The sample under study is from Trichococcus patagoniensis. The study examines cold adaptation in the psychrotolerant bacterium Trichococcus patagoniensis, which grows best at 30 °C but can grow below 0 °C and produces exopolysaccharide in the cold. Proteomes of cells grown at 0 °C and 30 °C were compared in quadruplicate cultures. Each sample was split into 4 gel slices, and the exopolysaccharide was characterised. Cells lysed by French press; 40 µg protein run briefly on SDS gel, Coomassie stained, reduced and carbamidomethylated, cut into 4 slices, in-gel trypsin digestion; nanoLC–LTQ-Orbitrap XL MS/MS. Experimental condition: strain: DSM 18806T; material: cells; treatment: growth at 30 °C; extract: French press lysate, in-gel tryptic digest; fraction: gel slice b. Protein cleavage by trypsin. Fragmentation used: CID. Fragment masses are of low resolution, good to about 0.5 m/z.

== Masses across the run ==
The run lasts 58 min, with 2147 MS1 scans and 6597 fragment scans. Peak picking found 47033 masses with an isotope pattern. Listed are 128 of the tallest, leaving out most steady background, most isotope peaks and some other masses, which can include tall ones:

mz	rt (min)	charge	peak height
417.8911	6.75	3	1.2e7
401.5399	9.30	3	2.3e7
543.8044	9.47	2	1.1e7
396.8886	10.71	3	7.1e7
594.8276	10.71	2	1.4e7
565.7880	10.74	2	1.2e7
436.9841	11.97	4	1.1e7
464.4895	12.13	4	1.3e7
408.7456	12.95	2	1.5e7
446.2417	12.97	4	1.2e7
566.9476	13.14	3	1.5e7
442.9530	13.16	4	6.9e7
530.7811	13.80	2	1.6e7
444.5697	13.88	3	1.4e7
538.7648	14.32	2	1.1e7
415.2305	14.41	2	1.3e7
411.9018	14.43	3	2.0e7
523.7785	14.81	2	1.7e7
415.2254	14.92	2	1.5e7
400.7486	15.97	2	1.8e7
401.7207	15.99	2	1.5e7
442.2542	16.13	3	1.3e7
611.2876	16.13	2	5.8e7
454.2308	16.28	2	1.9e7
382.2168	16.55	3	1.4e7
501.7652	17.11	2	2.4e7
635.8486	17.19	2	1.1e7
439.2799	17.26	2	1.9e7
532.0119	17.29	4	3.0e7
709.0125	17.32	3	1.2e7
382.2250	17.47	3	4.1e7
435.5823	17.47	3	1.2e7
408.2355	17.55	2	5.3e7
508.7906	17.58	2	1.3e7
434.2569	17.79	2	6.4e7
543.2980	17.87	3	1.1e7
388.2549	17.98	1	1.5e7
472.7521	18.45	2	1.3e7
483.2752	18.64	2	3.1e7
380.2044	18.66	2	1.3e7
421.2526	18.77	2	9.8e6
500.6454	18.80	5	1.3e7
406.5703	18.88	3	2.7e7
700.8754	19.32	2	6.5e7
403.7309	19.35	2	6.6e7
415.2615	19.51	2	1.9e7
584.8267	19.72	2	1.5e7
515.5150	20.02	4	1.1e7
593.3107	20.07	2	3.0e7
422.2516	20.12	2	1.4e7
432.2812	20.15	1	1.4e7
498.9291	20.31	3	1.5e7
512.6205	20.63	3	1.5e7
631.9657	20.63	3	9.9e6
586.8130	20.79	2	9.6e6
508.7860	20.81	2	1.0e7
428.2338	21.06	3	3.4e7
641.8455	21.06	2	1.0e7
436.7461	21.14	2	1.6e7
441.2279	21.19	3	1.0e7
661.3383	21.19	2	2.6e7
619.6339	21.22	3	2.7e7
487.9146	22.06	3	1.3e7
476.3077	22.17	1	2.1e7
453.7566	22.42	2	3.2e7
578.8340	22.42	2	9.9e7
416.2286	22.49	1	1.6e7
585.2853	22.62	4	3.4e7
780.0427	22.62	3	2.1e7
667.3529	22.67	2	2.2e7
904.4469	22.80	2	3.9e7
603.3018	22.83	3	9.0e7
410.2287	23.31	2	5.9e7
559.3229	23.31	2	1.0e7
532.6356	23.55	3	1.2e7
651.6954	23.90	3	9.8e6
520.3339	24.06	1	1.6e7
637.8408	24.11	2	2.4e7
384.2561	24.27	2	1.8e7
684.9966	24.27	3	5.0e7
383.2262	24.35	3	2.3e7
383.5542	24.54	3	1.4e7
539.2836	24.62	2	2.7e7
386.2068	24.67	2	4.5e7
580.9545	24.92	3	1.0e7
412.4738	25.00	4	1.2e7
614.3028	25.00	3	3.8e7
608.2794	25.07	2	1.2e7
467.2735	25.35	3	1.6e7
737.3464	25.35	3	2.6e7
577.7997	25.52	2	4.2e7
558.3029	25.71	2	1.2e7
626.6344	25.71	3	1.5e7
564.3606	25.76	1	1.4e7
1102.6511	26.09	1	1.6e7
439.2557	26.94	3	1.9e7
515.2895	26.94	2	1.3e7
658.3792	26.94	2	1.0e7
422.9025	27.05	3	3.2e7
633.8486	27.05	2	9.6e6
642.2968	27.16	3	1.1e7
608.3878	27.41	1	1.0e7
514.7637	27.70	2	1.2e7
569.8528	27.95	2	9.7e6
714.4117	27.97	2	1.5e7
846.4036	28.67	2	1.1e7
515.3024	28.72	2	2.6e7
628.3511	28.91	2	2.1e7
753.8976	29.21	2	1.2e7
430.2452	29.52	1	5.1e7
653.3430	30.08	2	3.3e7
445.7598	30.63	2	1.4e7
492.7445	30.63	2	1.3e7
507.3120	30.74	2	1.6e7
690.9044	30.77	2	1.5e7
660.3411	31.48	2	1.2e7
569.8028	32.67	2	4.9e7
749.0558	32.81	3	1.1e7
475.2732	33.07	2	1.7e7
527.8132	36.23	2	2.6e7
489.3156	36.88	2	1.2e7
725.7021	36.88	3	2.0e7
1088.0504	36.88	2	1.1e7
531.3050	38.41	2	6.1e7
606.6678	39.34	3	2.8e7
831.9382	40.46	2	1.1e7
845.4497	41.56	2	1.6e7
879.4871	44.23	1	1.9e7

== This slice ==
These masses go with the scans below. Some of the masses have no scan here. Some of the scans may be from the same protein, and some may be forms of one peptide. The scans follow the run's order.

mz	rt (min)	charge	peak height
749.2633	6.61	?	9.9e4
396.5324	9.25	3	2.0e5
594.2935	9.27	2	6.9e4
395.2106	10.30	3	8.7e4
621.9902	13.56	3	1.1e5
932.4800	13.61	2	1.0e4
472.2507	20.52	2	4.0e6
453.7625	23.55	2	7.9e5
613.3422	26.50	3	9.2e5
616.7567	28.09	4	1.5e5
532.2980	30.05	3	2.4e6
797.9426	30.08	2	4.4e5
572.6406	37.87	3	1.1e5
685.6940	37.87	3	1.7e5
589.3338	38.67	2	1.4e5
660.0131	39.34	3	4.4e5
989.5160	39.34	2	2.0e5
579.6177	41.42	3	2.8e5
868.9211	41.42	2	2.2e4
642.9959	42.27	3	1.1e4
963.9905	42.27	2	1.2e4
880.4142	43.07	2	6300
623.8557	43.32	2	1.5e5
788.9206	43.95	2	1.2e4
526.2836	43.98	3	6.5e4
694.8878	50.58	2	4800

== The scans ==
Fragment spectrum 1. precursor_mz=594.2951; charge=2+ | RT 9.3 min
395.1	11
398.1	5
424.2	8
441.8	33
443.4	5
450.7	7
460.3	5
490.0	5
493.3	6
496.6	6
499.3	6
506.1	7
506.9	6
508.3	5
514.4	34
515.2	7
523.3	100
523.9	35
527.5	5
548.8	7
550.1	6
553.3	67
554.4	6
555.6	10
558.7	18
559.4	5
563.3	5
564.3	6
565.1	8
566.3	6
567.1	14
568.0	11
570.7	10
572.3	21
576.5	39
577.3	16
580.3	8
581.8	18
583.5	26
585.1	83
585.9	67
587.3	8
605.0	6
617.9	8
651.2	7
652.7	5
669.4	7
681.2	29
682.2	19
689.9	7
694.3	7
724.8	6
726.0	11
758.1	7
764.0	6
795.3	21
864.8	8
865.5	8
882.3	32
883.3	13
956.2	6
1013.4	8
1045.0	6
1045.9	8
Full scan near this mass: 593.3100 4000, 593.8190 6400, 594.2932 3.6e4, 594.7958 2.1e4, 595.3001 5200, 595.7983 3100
Fragment annotation: y9^2+ (523.3), p-H2O^2+ (585.1), y5 (553.3), y8^2+ (441.8), y8 (882.3), y6 (681.2), y7 (795.3), y10^2+ (558.7), y8 iso1 (883.3), y3 (395.1), b10 (1013.4), y5 iso1 (554.4)
Best match: AAYSNKGTYGR (99%)

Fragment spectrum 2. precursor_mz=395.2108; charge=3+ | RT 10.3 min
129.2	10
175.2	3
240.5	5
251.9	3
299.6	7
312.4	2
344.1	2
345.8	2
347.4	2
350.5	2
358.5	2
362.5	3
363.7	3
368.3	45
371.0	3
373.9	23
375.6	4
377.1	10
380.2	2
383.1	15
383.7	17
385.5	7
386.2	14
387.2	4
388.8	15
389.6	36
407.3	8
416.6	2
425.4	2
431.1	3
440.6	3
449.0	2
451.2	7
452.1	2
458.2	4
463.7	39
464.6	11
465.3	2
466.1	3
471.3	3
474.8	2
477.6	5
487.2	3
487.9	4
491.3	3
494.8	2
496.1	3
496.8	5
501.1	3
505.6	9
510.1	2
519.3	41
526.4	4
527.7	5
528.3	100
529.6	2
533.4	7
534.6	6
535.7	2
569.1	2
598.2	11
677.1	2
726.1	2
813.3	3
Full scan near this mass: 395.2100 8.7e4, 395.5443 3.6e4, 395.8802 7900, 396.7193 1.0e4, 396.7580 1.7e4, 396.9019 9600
Fragment annotation: y8^2+ (528.3), y8-H2O^2+ (519.3), y7^2+ (463.7), p-H2O^3+ (389.6), y4 (598.2), b8^2+ (505.6), y6^2+ (407.3), y3 (451.2), b4 (458.2), y6 (813.3), y1 (175.2), y5^2+ (363.7), y3 iso1 (452.1)
Best match: KEISKFM(+15.99)ER (99%)

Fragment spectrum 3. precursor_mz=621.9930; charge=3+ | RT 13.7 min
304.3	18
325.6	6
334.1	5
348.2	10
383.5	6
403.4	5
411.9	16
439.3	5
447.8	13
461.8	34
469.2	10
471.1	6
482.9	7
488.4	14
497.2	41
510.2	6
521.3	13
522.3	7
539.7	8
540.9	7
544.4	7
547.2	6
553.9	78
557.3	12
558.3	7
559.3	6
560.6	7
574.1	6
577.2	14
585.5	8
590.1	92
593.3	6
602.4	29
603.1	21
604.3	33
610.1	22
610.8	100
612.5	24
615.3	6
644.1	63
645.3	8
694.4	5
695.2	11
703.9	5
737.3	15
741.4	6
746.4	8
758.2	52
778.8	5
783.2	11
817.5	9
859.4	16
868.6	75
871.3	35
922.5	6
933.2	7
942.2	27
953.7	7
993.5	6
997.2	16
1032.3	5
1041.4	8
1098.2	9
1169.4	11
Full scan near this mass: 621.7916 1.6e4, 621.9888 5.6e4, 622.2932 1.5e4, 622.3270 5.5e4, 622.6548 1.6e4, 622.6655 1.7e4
Fragment annotation: b12^2+ (610.8), b11^2+ (553.9), y17^2+ (868.6), y6 (644.1), y7 (758.2), b10^2+ (497.2), y8 (871.3), b9^2+ (461.8), y9 (942.2), b17^2+ or y17-H2O^2+ (859.4), b15-H2O^2+ (737.3), b10-H2O^2+ (488.4), y10^2+ (521.3), y12 (1169.4), b6 (695.2), b4-H2O or b14^3+ (469.2), b6^2+ (348.2), y11 (1098.2), y12^2+ (585.5), b15^2+ (746.4), y6 iso1 (645.3), y10 (1041.4), b9 (922.5), b10 (993.5), y5 (547.2)
Best match: KTEQAHAGVALNPSSPEK (99%)

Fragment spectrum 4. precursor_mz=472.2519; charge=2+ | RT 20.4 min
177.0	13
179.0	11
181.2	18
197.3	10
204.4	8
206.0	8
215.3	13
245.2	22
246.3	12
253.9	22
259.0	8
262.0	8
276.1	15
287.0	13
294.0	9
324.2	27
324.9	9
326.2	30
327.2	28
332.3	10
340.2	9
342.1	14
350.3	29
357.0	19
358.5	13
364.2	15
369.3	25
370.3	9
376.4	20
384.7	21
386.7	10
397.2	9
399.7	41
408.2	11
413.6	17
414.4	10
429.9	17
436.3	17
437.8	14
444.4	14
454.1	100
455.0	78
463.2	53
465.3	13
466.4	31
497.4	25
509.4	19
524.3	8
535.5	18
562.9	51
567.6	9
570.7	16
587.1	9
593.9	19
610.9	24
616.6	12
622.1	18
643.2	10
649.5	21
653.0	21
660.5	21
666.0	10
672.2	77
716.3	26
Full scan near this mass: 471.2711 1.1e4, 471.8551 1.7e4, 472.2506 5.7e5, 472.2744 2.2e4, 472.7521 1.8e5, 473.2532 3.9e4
Fragment annotation: none
Best match: no confident match

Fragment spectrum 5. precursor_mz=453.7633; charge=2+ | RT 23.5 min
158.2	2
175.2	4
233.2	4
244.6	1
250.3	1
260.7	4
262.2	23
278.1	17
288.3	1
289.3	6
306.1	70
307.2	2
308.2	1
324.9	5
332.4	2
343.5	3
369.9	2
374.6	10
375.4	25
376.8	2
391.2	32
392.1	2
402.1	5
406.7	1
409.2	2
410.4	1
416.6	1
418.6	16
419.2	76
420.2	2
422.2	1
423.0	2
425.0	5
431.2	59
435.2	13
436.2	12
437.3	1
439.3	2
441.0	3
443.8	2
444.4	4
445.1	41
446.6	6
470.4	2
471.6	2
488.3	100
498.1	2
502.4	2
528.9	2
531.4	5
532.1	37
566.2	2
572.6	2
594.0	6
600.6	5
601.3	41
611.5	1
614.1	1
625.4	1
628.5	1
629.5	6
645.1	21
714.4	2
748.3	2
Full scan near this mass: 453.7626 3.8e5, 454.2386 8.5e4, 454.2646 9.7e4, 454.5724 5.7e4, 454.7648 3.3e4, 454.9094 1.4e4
Fragment annotation: none
Best match: no peptide assigned

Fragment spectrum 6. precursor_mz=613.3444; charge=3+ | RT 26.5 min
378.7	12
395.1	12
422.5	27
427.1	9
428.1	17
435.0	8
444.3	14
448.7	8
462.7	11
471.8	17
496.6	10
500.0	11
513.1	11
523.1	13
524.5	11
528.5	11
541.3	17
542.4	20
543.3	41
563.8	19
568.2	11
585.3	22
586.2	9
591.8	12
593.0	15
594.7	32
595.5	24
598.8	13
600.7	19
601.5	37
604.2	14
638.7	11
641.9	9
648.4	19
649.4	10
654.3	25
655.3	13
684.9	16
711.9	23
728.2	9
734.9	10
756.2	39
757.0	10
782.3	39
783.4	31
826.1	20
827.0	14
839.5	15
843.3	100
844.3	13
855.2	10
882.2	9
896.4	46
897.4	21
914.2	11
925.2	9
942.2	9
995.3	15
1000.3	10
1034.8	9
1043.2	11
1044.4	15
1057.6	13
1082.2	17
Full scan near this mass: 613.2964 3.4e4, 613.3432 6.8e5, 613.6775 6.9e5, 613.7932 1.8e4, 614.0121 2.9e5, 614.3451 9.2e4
Fragment annotation: y7 (843.3), b10 (896.4), y4 (543.3), b8 (782.3), y6 (756.2), b6 (654.3), b10 iso1 (897.4), b14^2+ (648.4), b4 (428.1), b5 (541.3), b9 (839.5), b13^2+ (598.8), y7 iso1 (844.3), b6 iso1 (655.3), y6 iso1 (757.0), y8 (942.2), b10^2+ (448.7)
Best match: SRALIIGAGGVSNVVC(+57.02)HK (99%)

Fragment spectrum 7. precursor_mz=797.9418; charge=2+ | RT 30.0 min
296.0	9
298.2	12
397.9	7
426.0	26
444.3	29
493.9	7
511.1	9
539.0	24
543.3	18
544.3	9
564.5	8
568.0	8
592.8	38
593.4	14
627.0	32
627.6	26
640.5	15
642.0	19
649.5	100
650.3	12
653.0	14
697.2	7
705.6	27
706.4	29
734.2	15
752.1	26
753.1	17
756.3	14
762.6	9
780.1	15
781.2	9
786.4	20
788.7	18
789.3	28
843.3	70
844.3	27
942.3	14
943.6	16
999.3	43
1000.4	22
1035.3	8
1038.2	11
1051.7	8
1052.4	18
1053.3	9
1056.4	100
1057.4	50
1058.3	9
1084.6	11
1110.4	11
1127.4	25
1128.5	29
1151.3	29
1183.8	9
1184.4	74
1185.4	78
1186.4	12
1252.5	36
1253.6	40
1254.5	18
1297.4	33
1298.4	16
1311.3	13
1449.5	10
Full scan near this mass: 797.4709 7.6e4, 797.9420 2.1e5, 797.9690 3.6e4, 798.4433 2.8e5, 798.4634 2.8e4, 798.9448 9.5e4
Against scan 6, this peptide measures about 243.14 Da lighter. Shared peaks include that scan's y4, y6, y7 and y8. Shifted by that mass: scan 6's b5 to 298.2 (b3 here), b8 to 539.0 (b6 here).
Fragment annotation: y13^2+ (649.5), y10 (1056.4), y12 (1184.4), y7 (843.3), y10 iso1 (1057.4), y9 (999.3), y12^2+ (592.8), y13 (1297.4), y3 (444.3), y7 iso1 (844.3), y14^2+ (705.6), y3-H2O (426.0), b9 (752.1), y11 (1127.4), b6 (539.0), y9 iso1 (1000.4), y5 (642.0), b12 (1052.4), y4 (543.3), p-H2O^2+ (788.7), y13 iso1 (1298.4), b9-H2O (734.2), y6 (756.3), y8 (942.3), b3 (298.2), y11-NH3 (1110.4), b12 iso1 (1053.3), a6 (511.1), y4 iso1 (544.3), b12-NH3 (1035.3), a7 (568.0)
Best match: ALIIGAGGVSNVVC(+57.02)HK (99%)

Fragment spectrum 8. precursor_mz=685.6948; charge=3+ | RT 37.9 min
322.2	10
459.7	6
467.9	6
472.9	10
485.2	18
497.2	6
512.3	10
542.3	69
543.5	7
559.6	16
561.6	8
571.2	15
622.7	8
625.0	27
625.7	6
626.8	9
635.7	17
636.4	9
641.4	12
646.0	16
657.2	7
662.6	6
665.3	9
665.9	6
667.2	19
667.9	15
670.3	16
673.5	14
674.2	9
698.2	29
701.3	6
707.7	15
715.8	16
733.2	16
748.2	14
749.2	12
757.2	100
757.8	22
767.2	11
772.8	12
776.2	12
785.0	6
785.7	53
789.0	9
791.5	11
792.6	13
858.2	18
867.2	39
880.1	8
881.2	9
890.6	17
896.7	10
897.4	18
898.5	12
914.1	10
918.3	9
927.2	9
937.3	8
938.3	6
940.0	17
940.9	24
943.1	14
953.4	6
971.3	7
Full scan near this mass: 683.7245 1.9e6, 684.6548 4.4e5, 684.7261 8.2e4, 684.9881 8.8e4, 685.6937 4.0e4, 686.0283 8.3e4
Fragment annotation: b17^2+ (757.2), y4 (542.3), y7 or b18^2+ (785.7), b19^2+ (867.2), y6 (698.2), b20^2+ (940.9), y8-NH3 (897.4), y3 (485.2), y14^2+ (715.8), b13^2+ (571.2), y15^2+ (772.8), y5 (641.4), y8-NH3 iso1 (898.5), b6 (512.3), y2 (322.2), y9 (971.3), y4 iso1 (543.5), y9-H2O (953.4)
Best match: KAGVGVIPGSAFGESGVGYFR (99%)

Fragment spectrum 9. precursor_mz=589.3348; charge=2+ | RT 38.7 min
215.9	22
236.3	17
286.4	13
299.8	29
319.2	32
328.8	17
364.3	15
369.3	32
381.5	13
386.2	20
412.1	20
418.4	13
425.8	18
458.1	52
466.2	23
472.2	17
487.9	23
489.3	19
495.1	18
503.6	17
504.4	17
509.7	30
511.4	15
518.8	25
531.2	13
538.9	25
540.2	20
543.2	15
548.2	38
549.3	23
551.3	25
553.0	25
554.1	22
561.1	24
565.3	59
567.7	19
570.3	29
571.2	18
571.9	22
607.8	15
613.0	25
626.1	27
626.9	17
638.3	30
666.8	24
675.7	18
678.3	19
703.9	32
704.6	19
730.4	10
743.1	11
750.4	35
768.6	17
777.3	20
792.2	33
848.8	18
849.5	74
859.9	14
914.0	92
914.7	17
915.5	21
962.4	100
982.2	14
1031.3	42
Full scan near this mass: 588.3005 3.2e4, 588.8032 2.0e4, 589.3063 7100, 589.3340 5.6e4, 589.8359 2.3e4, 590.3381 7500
Fragment annotation: y9 (962.4), y8 (849.5), y5 (565.3), b10 (1031.3), y7 (792.2), y10^2+ (538.9), b6 (613.0), b2 (215.9), b4 (386.2), y6 (678.3)
Best match: TNIGNIFTGIK (99%)

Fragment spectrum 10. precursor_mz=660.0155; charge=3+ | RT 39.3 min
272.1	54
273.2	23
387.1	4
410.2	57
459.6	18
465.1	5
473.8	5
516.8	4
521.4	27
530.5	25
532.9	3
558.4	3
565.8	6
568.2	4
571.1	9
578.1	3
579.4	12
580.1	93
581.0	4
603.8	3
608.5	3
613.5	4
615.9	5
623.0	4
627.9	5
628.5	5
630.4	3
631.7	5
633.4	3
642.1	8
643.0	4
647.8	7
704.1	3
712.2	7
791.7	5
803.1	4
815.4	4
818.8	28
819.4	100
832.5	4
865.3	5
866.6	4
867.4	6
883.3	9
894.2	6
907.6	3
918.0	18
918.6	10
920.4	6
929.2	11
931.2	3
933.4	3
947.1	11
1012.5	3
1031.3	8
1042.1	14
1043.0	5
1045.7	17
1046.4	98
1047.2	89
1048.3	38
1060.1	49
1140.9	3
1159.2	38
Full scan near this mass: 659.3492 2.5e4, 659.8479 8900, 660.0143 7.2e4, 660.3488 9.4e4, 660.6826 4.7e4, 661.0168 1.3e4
Fragment annotation: y7 (819.4), b11^2+ (580.1), y7^2+ (410.2), b10 (1060.1), b11 (1159.2), y15^2+ (818.8), b10-H2O^2+ (521.4), b10^2+ (530.5), y8^2+ (459.6), b9 (947.1), b9-H2O (929.2), b11-H2O^2+ (571.1), y16^2+ (883.3), y9 (1031.3), y13^2+ (712.2), b12^2+ (628.5)
Best match: VLENVGM(+15.99)TSIVPIEFEGK (90%)

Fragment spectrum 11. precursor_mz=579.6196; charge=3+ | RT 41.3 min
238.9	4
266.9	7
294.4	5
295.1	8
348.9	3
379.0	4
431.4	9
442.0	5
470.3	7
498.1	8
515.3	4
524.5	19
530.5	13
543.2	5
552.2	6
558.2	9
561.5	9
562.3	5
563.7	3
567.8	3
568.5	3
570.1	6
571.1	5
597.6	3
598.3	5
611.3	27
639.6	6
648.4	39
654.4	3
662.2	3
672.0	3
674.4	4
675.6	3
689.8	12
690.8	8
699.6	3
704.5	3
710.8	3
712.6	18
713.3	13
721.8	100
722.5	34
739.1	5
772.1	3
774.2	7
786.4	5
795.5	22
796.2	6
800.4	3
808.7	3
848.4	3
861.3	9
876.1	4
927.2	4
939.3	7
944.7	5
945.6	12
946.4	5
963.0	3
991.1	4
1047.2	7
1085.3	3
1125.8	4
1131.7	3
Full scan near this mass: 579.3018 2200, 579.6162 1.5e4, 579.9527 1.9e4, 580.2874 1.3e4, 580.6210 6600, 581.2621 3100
Fragment annotation: y12^2+ (721.8), y11^2+ (648.4), y5 (611.3), y13^2+ or b13^2+ (795.5), y9^2+ or y13-H2O^3+ (524.5), y12-H2O^2+ (712.6), y13^3+ (530.5), y7 (861.3), y7^2+ (431.4), y4 (498.1), b2 (295.1), a2 (266.9), y9 (1047.2), y6 (774.2), b12^2+ (739.1), b3 (442.0), b4 (543.2), b7 (876.1), y10^2+ (597.6), b9^2+ (563.7)
Best match: FFM(+15.99)TFGESYLTHLK (99%)

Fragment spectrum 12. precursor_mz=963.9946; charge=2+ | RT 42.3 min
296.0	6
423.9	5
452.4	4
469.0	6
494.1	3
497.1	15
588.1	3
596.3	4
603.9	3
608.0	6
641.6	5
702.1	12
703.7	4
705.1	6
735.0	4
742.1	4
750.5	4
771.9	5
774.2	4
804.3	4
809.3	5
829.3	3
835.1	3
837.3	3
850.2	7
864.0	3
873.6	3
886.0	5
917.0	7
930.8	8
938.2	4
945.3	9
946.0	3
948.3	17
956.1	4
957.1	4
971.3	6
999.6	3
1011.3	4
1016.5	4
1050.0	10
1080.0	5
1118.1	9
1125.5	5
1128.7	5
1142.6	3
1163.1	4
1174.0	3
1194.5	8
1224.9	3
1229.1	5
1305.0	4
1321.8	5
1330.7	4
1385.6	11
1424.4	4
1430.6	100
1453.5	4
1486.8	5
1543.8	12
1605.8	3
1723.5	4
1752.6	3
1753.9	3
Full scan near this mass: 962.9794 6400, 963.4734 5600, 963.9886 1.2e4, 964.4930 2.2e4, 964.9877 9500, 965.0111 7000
Fragment annotation: y14 (1430.6), b6 (497.1), y15 (1543.8), b16 (1385.6), y9 (971.3), b10 (809.3), b19 (1752.6), b18 (1605.8)
Best match: AGVGVIPGSAFGESGVGYFR (99%)

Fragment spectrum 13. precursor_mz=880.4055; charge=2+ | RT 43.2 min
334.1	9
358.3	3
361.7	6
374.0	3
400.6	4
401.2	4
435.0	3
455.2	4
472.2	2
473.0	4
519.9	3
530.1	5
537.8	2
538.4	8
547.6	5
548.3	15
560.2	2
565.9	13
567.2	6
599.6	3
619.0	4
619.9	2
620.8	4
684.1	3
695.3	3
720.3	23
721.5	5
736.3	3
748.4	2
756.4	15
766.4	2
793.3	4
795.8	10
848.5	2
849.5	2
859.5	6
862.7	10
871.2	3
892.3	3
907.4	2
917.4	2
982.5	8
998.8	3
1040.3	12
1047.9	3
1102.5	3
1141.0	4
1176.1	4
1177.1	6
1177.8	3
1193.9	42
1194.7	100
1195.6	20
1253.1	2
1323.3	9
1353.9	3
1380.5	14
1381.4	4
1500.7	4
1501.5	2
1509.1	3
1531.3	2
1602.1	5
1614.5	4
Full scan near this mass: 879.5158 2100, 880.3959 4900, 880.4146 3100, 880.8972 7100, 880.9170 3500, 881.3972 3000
Fragment annotation: y10 (1194.7), y6 (720.3), y10 iso1 (1195.6), b5-H2O (548.3), y13^2+ (756.4), y12 (1380.5), b5 (565.9), b9 (1040.3), y11 (1323.3), y8 (982.5), b13 (1500.7), y12 iso1 (1381.4), y5 (619.0), b13 iso1 (1501.5), b8-H2O (907.4)
Best match: FTMGEPDFDTPDFIK (99%)

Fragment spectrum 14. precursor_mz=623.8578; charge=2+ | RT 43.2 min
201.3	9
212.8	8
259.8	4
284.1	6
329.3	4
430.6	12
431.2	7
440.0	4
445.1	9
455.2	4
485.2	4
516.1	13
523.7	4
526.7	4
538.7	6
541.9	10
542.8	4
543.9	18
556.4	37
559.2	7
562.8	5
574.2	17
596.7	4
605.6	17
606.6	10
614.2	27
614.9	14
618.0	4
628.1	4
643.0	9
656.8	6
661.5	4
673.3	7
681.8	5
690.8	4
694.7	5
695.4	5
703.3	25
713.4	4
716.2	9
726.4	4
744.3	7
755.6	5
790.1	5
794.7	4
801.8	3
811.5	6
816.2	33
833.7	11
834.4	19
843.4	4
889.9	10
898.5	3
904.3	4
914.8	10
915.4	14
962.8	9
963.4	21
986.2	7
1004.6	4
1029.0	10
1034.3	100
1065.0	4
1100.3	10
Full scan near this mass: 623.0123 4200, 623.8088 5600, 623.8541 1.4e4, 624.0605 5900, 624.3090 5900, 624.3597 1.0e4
Fragment annotation: y9 (1034.3), y7 (816.2), y6 (703.3), y8 (963.4), y5 (574.2), b8 (915.4), p-H2O^2+ (614.9), b10 (1100.3), y4 (445.1), b2 (212.8), b6 (673.3), b4 (431.2), b3 (284.1)
Best match: IVAFLEELNAK (99%)

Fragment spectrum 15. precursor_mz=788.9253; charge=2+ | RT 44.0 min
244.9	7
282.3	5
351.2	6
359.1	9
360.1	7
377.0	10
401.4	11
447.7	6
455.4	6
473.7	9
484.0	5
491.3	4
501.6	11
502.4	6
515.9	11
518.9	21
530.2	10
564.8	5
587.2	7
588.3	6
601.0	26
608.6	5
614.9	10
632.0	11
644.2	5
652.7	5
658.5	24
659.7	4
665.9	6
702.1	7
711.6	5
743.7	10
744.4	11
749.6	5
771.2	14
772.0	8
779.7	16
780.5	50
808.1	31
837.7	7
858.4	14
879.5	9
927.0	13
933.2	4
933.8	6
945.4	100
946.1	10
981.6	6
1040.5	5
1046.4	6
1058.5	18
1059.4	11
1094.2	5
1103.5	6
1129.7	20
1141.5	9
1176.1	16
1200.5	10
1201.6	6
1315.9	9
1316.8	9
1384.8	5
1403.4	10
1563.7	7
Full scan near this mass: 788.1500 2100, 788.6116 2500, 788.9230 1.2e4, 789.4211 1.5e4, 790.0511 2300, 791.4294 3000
Fragment annotation: y8 (945.4), y11^2+ (601.0), y12^2+ (658.5), b5 (518.9), y10 (1129.7), y9 (1058.5), p-H2O^2+ (779.7), y7 (858.4), y9 iso1 (1059.4), b6 (632.0), y3 (401.4), y11 (1200.5), b3 (377.0), y8^2+ (473.7), b3-H2O (359.1), b7-NH3 (702.1), b2-NH3 (244.9), y11 iso1 (1201.6), y9-H2O (1040.5), y5 (644.2), b9 (933.2), a5 (491.3)
Best match: NFDAAISDVKDLIR (99%)

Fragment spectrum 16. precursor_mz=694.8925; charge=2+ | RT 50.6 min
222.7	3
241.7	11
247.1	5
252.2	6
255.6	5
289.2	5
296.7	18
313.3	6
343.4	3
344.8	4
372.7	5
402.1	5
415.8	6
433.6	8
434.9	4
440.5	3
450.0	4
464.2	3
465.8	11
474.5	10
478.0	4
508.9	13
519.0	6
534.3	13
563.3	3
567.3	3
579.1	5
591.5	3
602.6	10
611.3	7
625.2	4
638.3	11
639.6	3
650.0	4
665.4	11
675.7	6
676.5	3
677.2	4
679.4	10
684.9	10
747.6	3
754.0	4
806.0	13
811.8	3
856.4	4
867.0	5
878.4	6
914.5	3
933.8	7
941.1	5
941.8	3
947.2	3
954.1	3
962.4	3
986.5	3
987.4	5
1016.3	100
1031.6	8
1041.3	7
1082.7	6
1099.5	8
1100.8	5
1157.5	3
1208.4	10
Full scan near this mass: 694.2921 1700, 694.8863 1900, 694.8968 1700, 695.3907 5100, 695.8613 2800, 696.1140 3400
Fragment annotation: y9 (1016.3), y9^2+ (508.9), y12^2+ (638.3), b10-H2O (1082.7), y4 (402.1), y3 (289.2), b10 (1100.8), b8-H2O (856.4)
Best match: LAGMPLYQLLGGR (99%)

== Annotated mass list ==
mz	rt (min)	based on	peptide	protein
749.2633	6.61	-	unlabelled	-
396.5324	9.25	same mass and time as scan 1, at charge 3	AAYSNKGTYGR	nnrE
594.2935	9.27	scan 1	AAYSNKGTYGR	nnrE
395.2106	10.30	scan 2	KEISKFM(+15.99)ER	Aminotransferase (A0A2T5I8U2)
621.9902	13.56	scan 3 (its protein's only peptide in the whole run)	KTEQAHAGVALNPSSPEK	Phosphate:Na+ symporter (A0A2T5IPQ2) (rests on one peptide)
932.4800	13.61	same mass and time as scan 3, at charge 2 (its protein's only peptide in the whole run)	KTEQAHAGVALNPSSPEK	Phosphate:Na+ symporter (A0A2T5IPQ2) (rests on one peptide)
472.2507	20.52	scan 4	unlabelled	-
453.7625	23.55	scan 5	unlabelled	-
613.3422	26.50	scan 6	SRALIIGAGGVSNVVC(+57.02)HK	Carboxynorspermidine dehydrogenase (A0A2T5IAU4)
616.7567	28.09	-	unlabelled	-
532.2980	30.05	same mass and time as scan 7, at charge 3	ALIIGAGGVSNVVC(+57.02)HK	Carboxynorspermidine dehydrogenase (A0A2T5IAU4)
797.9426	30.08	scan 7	ALIIGAGGVSNVVC(+57.02)HK	Carboxynorspermidine dehydrogenase (A0A2T5IAU4)
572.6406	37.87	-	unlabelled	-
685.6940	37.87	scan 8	KAGVGVIPGSAFGESGVGYFR	Aminotransferase (A0A2T5I8U2)
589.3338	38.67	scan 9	TNIGNIFTGIK	Carboxynorspermidine dehydrogenase (A0A2T5IAU4)
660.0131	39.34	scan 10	VLENVGM(+15.99)TSIVPIEFEGK	Carboxynorspermidine dehydrogenase (A0A2T5IAU4)
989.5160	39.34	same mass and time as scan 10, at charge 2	VLENVGM(+15.99)TSIVPIEFEGK	Carboxynorspermidine dehydrogenase (A0A2T5IAU4)
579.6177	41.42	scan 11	FFM(+15.99)TFGESYLTHLK	Carboxynorspermidine dehydrogenase (A0A2T5IAU4)
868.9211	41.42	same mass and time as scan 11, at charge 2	FFM(+15.99)TFGESYLTHLK	Carboxynorspermidine dehydrogenase (A0A2T5IAU4)
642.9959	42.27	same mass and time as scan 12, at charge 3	AGVGVIPGSAFGESGVGYFR	Aminotransferase (A0A2T5I8U2)
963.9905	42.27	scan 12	AGVGVIPGSAFGESGVGYFR	Aminotransferase (A0A2T5I8U2)
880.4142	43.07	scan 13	FTMGEPDFDTPDFIK	Aminotransferase (A0A2T5I8U2)
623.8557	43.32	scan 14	IVAFLEELNAK	Aminotransferase (A0A2T5I8U2)
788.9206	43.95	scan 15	NFDAAISDVKDLIR	Aminotransferase (A0A2T5I8U2)
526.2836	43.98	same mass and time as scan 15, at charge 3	NFDAAISDVKDLIR	Aminotransferase (A0A2T5I8U2)
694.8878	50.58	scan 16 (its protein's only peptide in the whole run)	LAGMPLYQLLGGR	Mannonate dehydratase (A0A2T5INJ3) (rests on one peptide)

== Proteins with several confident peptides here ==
- Scans 2, 8, 12, 13, 14 and 15: 6 peptides of Aminotransferase (C8U37_1308, A0A2T5I8U2). These scans cover residues 19-47, 72-80, 341-361 and 378-388 of its 388 residues.
- Scans 6, 7, 9, 10 and 11: 5 peptides of Carboxynorspermidine dehydrogenase (C8U37_12522, A0A2T5IAU4). These scans cover residues 2-19, 252-283 and 309-319 of its 403 residues.